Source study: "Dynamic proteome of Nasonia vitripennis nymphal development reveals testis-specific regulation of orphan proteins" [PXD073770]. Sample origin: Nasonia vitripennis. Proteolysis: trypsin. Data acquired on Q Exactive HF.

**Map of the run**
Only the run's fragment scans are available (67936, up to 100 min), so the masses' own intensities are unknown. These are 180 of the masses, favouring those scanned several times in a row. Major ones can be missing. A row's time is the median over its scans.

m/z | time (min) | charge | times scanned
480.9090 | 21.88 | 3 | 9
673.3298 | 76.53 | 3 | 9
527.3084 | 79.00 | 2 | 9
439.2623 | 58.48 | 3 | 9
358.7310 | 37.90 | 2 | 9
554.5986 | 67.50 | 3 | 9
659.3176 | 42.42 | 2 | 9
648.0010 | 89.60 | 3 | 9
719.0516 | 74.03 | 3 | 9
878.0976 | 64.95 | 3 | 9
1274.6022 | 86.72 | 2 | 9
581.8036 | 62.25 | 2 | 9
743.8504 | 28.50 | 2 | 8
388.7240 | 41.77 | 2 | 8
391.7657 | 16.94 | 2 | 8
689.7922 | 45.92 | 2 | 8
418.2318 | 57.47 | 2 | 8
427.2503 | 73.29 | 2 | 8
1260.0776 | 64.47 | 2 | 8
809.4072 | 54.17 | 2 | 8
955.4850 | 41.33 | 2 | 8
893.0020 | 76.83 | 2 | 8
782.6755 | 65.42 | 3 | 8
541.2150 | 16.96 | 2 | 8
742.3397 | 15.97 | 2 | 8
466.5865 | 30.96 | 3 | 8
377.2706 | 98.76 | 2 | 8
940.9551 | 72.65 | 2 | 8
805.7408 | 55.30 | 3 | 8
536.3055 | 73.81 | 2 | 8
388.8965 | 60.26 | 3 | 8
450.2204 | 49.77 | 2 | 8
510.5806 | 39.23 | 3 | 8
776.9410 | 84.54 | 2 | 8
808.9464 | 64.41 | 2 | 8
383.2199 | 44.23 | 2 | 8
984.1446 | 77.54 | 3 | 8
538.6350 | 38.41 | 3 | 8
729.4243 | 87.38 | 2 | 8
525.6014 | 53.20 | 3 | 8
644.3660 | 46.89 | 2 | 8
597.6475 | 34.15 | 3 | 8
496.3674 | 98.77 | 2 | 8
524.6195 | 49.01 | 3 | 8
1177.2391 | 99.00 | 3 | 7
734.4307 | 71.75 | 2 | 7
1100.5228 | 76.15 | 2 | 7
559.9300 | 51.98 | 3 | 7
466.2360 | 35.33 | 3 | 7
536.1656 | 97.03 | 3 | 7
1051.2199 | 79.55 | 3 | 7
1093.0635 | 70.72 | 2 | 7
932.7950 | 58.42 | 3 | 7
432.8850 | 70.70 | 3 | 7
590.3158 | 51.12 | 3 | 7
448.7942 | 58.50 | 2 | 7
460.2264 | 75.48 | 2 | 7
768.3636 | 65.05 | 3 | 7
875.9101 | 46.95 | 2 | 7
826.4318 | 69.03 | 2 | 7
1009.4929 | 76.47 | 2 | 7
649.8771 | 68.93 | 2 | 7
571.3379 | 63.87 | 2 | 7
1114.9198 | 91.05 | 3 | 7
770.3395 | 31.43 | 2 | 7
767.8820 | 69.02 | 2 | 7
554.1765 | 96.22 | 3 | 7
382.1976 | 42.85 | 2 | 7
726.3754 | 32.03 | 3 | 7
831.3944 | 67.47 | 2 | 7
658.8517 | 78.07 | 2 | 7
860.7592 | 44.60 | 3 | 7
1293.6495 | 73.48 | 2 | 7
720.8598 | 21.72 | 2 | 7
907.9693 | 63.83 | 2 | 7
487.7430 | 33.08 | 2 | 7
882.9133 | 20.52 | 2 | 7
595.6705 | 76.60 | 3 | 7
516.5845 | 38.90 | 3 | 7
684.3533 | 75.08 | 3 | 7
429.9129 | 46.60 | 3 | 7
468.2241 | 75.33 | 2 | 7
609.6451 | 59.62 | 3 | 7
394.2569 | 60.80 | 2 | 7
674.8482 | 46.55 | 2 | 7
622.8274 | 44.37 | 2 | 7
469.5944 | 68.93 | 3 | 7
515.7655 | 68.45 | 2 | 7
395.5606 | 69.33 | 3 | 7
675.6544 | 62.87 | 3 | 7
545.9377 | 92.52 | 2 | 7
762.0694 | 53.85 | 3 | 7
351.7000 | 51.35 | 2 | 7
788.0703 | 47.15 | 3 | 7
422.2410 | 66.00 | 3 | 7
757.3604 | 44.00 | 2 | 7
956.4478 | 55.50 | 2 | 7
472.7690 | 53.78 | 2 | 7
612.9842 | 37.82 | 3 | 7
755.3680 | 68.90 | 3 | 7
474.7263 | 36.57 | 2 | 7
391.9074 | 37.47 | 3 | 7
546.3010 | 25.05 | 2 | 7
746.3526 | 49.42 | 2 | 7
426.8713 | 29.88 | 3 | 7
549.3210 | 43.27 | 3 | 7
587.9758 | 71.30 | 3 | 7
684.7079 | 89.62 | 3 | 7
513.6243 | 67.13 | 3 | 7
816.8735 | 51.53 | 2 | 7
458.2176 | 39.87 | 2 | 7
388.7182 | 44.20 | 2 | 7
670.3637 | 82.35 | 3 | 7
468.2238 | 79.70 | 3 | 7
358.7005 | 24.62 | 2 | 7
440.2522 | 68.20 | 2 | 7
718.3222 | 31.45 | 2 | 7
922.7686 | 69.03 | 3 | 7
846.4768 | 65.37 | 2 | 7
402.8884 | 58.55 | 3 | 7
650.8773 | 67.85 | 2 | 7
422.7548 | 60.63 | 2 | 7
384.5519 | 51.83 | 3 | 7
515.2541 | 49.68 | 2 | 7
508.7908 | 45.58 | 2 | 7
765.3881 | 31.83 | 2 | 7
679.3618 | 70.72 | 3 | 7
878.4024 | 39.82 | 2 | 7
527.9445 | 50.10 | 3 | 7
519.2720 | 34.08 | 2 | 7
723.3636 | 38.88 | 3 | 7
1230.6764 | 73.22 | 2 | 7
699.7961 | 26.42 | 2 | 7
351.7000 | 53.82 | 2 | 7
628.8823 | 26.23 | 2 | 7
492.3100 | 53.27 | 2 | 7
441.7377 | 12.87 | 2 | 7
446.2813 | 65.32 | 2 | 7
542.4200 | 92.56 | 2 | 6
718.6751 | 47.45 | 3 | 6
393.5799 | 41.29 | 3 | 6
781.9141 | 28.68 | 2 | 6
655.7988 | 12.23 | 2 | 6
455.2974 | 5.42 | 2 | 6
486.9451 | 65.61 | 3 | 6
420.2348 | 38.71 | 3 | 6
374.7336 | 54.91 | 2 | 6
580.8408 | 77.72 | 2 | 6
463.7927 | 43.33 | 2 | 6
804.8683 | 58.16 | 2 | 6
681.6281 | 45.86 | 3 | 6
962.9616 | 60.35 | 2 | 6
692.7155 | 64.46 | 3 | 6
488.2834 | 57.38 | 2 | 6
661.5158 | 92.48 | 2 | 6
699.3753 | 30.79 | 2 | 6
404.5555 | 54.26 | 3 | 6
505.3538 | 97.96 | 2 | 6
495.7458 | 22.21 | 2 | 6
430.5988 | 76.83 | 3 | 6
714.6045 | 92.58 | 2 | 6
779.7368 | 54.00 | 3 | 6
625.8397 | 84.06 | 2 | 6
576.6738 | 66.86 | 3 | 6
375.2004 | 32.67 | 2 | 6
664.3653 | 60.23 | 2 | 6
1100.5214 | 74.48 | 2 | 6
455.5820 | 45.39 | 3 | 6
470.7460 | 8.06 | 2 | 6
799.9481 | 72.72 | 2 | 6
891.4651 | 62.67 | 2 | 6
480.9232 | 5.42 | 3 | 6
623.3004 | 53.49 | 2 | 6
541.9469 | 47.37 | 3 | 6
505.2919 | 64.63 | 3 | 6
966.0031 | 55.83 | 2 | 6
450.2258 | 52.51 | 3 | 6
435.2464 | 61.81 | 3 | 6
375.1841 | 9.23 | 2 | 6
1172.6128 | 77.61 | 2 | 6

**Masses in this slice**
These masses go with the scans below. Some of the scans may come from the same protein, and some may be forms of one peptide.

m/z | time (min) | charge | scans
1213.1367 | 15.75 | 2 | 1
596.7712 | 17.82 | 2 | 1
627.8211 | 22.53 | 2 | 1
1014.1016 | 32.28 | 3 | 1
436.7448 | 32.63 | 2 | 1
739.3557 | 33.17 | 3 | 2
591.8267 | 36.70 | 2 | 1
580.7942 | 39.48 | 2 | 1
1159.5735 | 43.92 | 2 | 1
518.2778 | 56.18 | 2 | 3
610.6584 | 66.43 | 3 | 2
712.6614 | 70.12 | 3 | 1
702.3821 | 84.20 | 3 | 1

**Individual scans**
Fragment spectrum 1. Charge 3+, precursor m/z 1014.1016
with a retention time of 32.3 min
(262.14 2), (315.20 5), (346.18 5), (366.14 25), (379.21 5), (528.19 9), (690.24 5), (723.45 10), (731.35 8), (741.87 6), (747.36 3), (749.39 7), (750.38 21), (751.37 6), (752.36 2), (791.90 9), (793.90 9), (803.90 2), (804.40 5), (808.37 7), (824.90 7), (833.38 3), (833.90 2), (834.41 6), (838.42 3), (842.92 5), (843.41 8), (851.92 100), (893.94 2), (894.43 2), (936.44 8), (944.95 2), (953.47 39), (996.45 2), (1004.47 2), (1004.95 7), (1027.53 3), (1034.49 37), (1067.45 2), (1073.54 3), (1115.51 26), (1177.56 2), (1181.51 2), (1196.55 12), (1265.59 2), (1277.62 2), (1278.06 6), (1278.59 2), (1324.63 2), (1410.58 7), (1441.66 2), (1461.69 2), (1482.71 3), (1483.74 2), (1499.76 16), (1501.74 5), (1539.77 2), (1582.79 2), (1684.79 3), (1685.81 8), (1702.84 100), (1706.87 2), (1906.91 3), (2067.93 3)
Hits: no reliable match

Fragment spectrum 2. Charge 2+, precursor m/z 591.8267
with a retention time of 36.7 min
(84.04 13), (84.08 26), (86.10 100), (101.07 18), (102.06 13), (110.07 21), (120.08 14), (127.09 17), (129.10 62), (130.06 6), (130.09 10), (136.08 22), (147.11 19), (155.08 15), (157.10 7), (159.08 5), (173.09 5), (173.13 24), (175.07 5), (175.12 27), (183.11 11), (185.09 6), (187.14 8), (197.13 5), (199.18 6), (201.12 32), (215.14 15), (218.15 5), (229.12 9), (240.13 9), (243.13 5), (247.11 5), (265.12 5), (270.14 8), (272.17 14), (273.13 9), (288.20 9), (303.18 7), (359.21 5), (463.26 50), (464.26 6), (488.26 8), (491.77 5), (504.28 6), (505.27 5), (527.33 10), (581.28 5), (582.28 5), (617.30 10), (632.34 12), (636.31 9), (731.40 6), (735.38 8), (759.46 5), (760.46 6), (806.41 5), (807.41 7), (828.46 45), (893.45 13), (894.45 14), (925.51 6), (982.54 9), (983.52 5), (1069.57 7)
Hits: {"LSGPPVQEVTR": "99%"}
Peak labels: 86.10 [L/I immonium], 463.26 [y8²⁺], 828.46 [y7], 201.12 [b2], 175.12 [y1], 173.13 [a2], 101.07 [Q immonium], 127.09 [int GP-CO], 155.08 [int GP], 84.04 [E-H2O immonium], 102.06 [E immonium], 632.34 [y5], 183.11 [b2-H2O], 229.12 [int EV], 982.54 [y9], 240.13 [b3-H2O], 1069.57 [y10], 925.51 [y8], 731.40 [y6], 504.28 [y4], 491.77 [y9²⁺], 197.13 [int PV]

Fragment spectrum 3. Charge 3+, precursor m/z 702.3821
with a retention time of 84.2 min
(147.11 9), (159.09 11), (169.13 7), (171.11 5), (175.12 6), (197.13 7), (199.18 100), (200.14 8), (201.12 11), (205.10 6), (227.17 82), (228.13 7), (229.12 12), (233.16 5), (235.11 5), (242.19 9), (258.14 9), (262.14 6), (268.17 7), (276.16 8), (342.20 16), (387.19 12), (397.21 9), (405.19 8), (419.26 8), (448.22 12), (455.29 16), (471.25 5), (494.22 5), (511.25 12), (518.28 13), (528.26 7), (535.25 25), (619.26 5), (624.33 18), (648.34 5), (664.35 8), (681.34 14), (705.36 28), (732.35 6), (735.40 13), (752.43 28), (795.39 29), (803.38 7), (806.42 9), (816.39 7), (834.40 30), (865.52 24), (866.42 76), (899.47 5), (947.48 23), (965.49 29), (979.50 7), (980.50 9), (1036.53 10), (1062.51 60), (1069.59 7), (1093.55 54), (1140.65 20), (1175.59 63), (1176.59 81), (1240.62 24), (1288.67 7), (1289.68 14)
Hits: {"IKPVAENIFGAVANYLEEK": "99%"}
Peak labels: 866.42 [y7], 1093.55 [y10], 795.39 [y6], 965.49 [y8], 752.43 [b7], 865.52 [b8], 1240.62 [y11], 947.48 [y8-H2O], 1140.65 [b11], 624.33 [int PVAENI], 681.34 [y5], 518.28 [y4], 735.40 [b7-NH3], 448.22 [int VANY], 387.19 [y3-H2O], 511.25 [int PVAEN], 1036.53 [y9], 258.14 [y2-H2O], 397.21 [int PVAE], 242.19 [b2], 147.11 [y1], 276.16 [y2], 405.19 [y3], 228.13 [int GAV], 1069.59 [b10], 268.17 [int PVA]

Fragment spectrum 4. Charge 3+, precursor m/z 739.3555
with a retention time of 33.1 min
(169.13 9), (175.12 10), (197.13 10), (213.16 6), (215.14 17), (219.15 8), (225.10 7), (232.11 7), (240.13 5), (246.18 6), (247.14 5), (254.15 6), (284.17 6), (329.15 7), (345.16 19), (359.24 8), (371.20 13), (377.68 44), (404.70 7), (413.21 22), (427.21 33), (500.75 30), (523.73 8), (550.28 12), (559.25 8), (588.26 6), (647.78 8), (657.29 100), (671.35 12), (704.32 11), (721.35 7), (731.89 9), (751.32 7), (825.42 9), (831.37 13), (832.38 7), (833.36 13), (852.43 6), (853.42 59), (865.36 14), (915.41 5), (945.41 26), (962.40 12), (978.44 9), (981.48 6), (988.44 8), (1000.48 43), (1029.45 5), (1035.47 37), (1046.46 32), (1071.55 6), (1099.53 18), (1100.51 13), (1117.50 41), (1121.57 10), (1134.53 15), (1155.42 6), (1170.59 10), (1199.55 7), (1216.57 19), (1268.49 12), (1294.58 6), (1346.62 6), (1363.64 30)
Hits: {"DRPSSNPVFVATNC(cam)SNVSHK": "99%"}
Peak labels: 657.29 [b6], 853.42 [b8], 377.68 [b7²⁺], 1000.48 [b9], 1117.50 [y10], 1035.47 [b19²⁺], 427.21 [b8²⁺], 1046.46 [y9], 500.75 [b9²⁺], 1363.64 [y12], 945.41 [y8], 1216.57 [y11], 831.37 [y7], 371.20 [y3], 671.35 [y6], 550.28 [b10²⁺], 197.13 [int PV], 1170.59 [b11], 825.42 [a8], 169.13 [int PV-CO], 523.73 [y9²⁺], 559.25 [y10²⁺], 219.15 [int VF-CO], 329.15 [b6²⁺], 1199.55 [y11-NH3], 225.10 [int SH], 1346.62 [y12-NH3], 284.17 [y2], 247.14 [int VF], 1029.45 [y9-NH3]
Likely co-fragmented peptide: LAC(cam)VGLNYSGHC(cam)K, 2+, precursor 739.85. Ions: 345.16 [b3], 588.26 [y5], 865.36 [y7], 978.44 [y8], 1134.53 [y10]

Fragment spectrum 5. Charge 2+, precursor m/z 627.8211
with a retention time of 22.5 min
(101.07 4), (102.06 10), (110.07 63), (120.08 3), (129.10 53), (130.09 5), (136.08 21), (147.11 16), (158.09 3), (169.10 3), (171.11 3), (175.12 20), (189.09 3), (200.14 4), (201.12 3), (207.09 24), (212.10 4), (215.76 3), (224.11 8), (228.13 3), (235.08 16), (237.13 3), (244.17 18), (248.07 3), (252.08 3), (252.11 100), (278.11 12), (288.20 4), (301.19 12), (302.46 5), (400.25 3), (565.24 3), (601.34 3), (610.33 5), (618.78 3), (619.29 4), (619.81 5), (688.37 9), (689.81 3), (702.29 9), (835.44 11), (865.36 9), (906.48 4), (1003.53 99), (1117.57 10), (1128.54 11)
Hits: {"HNPAFSAVQQR": "99%"}
Peak labels: 252.11 [b2], 1003.53 [y9], 110.07 [H immonium], 175.12 [y1], 235.08 [b2-NH3], 835.44 [y7], 1117.57 [y10], 688.37 [y6], 224.11 [a2], 212.10 [int NP], 906.48 [y8], 200.14 [int VQ-CO], 101.07 [Q immonium], 120.08 [F immonium], 171.11 [int AV], 228.13 [int VQ], 601.34 [y5], 169.10 [int PA], 158.09 [y1-NH3]

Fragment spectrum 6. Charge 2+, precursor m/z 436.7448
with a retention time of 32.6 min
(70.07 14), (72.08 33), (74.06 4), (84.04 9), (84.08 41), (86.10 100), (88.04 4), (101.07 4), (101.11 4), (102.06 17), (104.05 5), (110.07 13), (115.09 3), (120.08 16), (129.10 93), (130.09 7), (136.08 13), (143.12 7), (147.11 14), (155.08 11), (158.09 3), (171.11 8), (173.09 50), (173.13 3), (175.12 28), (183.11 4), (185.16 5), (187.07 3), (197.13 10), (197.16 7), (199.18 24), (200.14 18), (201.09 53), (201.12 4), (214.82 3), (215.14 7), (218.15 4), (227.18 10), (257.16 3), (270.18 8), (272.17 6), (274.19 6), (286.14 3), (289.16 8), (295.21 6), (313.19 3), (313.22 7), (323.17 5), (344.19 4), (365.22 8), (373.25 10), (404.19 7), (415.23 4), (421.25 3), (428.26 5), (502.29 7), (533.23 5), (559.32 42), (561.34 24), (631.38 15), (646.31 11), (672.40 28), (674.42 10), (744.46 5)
Hits: {"AELGEVVR": "99%"}
Peak labels: 86.10 [L/I immonium], 201.09 [b2], 173.09 [a2], 559.32 [y5], 72.08 [V immonium], 672.40 [y6], 175.12 [y1], 102.06 [E immonium], 373.25 [y3], 84.04 [E-H2O immonium], 171.11 [int LG], 143.12 [int LG-CO], 502.29 [y4], 274.19 [y2], 286.14 [int GEV], 158.09 [y1-NH3], 187.07 [int GE], 257.16 [y2-NH3]
Likely co-fragmented peptide: AKLPVFAK, 2+, precursor 437.28. Ions: 147.11 [y1], 200.14 [b2], 218.15 [y2], 313.22 [b3], 365.22 [y3], 561.34 [y5], 674.42 [y6]

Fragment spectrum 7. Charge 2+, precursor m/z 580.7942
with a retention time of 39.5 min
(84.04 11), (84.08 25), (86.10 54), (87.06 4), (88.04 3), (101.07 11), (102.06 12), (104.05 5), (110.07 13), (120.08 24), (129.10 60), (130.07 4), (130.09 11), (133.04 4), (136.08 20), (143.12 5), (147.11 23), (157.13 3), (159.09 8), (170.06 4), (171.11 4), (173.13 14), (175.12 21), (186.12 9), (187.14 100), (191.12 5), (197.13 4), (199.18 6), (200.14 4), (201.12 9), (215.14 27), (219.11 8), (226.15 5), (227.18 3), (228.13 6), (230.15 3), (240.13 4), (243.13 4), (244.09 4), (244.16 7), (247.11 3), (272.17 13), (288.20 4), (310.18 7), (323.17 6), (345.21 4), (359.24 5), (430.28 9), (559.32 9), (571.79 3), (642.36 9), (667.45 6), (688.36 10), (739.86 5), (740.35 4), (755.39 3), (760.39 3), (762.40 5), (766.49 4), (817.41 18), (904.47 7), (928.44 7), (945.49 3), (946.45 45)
Hits: {"TIEEEEAALR": "99%"}
Peak labels: 187.14 [a2], 86.10 [L/I immonium], 946.45 [y8], 215.14 [b2], 175.12 [y1], 817.41 [y7], 102.06 [E immonium], 84.04 [E-H2O immonium], 688.36 [y6], 430.28 [y4], 559.32 [y5], 928.44 [y8-H2O], 359.24 [y3], 288.20 [y2], 197.13 [b2-H2O], 243.13 [int IE], 571.79 [p-H2O²⁺]

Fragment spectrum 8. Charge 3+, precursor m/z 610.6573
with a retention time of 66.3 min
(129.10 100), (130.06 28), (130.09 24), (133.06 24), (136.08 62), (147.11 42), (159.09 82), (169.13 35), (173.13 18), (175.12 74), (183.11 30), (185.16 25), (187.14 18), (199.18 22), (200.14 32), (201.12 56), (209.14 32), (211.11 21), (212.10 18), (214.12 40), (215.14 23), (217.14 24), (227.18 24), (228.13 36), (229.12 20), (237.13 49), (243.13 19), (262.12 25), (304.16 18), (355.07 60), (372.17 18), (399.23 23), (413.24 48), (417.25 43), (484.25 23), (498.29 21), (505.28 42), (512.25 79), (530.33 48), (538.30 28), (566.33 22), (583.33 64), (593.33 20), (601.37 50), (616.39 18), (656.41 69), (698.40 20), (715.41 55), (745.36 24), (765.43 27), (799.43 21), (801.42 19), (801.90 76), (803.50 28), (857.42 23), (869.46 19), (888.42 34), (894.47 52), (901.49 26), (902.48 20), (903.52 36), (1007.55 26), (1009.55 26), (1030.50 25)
Hits: {"EVNKLSEQWNALIER as its M+1 isotope": "90%"}
Peak labels: 159.09 [W immonium], 175.12 [y1], 201.12 [a2], 715.41 [y6], 601.37 [y5], 530.33 [y4], 417.25 [y3], 901.49 [y7], 566.33 [b5-H2O], 211.11 [b2-H2O], 229.12 [b2], 372.17 [int WNA], 304.16 [y2]

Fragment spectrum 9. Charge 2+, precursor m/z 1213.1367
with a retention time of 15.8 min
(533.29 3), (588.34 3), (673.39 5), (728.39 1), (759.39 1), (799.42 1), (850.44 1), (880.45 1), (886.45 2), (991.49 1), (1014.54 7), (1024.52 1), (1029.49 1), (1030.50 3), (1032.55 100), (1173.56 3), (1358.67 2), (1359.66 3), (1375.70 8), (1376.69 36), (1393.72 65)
Hits: unassigned

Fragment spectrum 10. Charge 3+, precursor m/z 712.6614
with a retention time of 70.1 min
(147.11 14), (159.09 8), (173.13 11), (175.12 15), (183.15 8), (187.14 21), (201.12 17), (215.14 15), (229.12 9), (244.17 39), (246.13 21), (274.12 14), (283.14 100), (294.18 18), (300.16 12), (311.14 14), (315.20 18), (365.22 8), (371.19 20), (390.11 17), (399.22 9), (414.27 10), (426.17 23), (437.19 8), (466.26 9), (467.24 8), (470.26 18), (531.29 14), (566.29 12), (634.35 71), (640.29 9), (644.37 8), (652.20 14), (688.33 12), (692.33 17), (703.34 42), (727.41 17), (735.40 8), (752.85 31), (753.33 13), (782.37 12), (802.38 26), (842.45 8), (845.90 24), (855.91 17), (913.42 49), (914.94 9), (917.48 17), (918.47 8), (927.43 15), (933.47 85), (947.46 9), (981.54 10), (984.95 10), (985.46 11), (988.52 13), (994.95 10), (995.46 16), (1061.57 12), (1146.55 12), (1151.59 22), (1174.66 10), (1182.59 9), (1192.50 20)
Hits: {"FYDFC(cam)NDLKPSDPATAFK": "99%"}
Peak labels: 283.14 [a2], 933.47 [y9], 634.35 [y6], 913.42 [y16²⁺], 426.17 [b3], 294.18 [y2], 855.91 [y15²⁺], 201.12 [int DL-CO], 390.11 [int C(cam)ND], 147.11 [y1], 531.29 [y10²⁺], 311.14 [b2], 782.37 [y14²⁺], 1061.57 [y10], 994.95 [y17²⁺], 466.26 [y4], 229.12 [int DL], 365.22 [y3], 467.24 [y9²⁺]

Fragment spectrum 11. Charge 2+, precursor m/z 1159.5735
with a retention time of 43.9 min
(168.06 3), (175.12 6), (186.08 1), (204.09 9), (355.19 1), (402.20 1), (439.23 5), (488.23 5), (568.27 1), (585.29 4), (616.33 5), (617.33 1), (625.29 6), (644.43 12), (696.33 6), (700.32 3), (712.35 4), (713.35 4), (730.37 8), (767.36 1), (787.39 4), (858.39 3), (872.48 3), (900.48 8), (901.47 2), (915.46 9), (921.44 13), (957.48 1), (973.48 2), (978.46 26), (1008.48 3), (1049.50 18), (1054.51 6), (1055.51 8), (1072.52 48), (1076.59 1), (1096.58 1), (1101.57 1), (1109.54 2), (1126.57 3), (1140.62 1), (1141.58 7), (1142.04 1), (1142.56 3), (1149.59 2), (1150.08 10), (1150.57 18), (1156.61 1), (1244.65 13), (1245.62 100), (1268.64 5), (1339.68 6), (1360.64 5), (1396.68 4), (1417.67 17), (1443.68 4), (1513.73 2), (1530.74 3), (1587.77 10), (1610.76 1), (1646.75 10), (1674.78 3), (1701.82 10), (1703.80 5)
Hits: unidentified

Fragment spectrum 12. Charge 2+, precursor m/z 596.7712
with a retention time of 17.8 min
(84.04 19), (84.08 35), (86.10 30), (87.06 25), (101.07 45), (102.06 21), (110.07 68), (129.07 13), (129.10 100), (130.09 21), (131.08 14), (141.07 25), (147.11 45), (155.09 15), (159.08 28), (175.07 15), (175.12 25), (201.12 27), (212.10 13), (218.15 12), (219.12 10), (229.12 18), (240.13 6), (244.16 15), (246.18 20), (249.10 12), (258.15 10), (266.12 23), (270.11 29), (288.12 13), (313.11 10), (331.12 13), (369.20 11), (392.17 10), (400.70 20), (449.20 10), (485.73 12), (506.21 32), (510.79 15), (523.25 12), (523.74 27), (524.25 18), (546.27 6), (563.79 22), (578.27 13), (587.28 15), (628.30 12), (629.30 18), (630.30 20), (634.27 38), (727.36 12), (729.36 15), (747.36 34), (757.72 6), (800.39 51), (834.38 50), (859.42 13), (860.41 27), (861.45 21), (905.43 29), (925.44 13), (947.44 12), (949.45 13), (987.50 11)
Hits: {"GTEASLQNC(cam)GR": "99%"}
Peak labels: 834.38 [y7], 101.07 [Q immonium], 634.27 [y5], 747.36 [y6], 506.21 [y4], 86.10 [L/I immonium], 905.43 [y8], 270.11 [b3-H2O], 159.08 [b2], 87.06 [N immonium], 141.07 [b2-H2O], 175.12 [y1], 102.06 [E immonium], 84.04 [E-H2O immonium], 131.08 [a2], 288.12 [b3], 392.17 [y3]

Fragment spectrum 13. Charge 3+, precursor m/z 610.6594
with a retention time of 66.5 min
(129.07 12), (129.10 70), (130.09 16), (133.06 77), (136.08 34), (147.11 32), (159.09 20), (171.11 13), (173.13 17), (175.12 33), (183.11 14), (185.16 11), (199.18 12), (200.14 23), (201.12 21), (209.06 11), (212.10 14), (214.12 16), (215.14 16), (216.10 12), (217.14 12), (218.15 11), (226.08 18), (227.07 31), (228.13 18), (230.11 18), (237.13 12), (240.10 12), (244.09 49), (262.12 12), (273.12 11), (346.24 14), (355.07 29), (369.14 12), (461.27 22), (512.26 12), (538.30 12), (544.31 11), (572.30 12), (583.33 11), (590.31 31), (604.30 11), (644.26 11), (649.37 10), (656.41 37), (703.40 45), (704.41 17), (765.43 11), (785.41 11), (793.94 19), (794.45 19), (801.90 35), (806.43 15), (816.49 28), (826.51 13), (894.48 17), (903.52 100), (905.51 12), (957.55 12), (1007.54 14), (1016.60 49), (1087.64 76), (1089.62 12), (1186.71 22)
Hits: {"DQGNTQVAISLLEDAKK": "98%"}
Peak labels: 903.52 [y8], 1087.64 [y10], 129.10 [y1-H2O], 1016.60 [y9], 244.09 [b2], 703.40 [y6], 147.11 [y1], 590.31 [y5], 227.07 [b2-NH3], 816.49 [y7], 200.14 [int AK], 1186.71 [y11], 461.27 [y4], 201.12 [int IS], 793.94 [y15²⁺], 226.08 [b2-H2O], 230.11 [int TQ], 228.13 [int QV], 173.13 [int IS-CO], 130.09 [y1-NH3], 346.24 [y3], 212.10 [int TQ-H2O], 183.11 [int IS-H2O], 171.11 [int VA], 572.30 [y5-H2O], 216.10 [a2], 273.12 [a3], 765.43 [y14²⁺], 544.31 [y10²⁺], 644.26 [b6], 649.37 [y12-NH3²⁺]

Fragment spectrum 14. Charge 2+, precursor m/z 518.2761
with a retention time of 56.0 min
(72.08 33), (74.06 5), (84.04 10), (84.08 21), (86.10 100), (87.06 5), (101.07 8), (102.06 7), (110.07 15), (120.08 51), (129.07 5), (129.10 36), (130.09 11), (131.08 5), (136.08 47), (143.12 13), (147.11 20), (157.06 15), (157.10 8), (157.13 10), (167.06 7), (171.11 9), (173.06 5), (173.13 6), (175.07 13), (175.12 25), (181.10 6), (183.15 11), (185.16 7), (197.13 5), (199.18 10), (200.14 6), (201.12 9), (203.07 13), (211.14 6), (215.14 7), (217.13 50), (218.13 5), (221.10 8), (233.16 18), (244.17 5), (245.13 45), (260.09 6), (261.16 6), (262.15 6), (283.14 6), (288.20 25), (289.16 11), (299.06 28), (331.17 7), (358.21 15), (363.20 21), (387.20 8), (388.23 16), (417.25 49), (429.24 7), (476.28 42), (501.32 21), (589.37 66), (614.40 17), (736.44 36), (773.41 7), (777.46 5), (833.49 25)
Hits: {"SDPFLITSR": "99%"}
Peak labels: 86.10 [L/I immonium], 589.37 [y5], 120.08 [F immonium], 217.13 [int PF-CO], 417.25 [y7²⁺], 245.13 [int PF], 476.28 [y4], 736.44 [y6], 833.49 [y7], 175.12 [y1], 363.20 [y3], 233.16 [int FL-CO], 358.21 [int PFL], 203.07 [b2], 175.07 [a2], 215.14 [int IT], 261.16 [int FL], 262.15 [y2], 74.06 [T immonium], 197.13 [int IT-H2O]

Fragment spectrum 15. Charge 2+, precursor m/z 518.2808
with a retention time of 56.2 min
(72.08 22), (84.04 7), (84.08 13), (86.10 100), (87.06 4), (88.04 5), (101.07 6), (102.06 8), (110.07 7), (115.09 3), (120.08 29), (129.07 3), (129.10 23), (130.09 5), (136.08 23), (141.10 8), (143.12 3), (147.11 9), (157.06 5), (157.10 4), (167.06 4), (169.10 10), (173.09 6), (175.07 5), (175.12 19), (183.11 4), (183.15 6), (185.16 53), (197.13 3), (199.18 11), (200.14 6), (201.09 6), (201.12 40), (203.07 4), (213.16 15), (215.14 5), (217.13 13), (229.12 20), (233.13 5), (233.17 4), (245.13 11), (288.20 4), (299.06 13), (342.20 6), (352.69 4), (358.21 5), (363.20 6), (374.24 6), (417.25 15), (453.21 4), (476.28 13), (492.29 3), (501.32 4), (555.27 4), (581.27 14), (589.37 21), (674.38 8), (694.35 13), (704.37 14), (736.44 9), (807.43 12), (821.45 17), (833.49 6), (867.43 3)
Same precursor as scan 14 and at about the same time. The peaks in common include scan 14's b2, y1, y3, y4, y5, y6, y7 and y7²⁺.
Hits: {"SDPFLITSR": "90%"}
Peak labels: 86.10 [L/I immonium], 120.08 [F immonium], 589.37 [y5], 175.12 [y1], 417.25 [y7²⁺], 476.28 [y4], 736.44 [y6], 363.20 [y3], 833.49 [y7], 88.04 [D immonium], 175.07 [a2], 358.21 [int PFL], 203.07 [b2]
Likely co-fragmented peptide: DILIQYDR, 2+, precursor 518.28. Ions: 229.12 [b2], 342.20 [b3], 453.21 [y3], 581.27 [y4], 694.35 [y5], 807.43 [y6]

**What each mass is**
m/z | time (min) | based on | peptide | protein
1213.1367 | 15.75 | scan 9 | unassigned | -
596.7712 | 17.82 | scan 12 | GTEASLQNC(cam)GR | SRCR domain-containing protein (A0A7M7QDY1)
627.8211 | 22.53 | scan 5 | HNPAFSAVQQR | SRCR domain-containing protein (A0A7M7QDY1)
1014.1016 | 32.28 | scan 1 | unassigned | -
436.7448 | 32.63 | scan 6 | AELGEVVR | PBZ-type domain-containing protein (A0A7M7LJQ6)
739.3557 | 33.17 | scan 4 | DRPSSNPVFVATNC(cam)SNVSHK | PBZ-type domain-containing protein (A0A7M7LJQ6)
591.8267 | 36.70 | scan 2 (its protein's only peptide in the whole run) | LSGPPVQEVTR | Thioredoxin domain-containing protein (A0A7M7HAD9) (rests on one peptide)
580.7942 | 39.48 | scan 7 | TIEEEEAALR | Tetratricopeptide repeat protein 39B (A0A7M7PZ99)
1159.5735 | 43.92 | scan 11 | unassigned | -
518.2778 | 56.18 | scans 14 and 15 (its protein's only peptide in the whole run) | SDPFLITSR | Transmembrane protein 19 (A0A7M7H516) (rests on one peptide)
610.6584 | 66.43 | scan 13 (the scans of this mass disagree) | DQGNTQVAISLLEDAKK | Tetratricopeptide repeat protein 39B (A0A7M7PZ99)
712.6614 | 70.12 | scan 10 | FYDFC(cam)NDLKPSDPATAFK | PBZ-type domain-containing protein (A0A7M7LJQ6)
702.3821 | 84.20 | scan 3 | IKPVAENIFGAVANYLEEK | PBZ-type domain-containing protein (A0A7M7LJQ6)

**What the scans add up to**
- Scans 3, 4, 6 and 10: 4 peptides of PBZ-type domain-containing protein (A0A7M7LJQ6). These scans cover residues 225-242, 301-339 and 436-443 of its 521 residues.
- Scans 5 and 12: 2 peptides of SRCR domain-containing protein (A0A7M7QDY1). These scans cover residues 214-224 and 1230-1240 of its 2967 residues.
- Scans 7 and 13: 2 peptides of Tetratricopeptide repeat protein 39B (A0A7M7PZ99). These scans cover residues 452-461 and 527-543 of its 616 residues.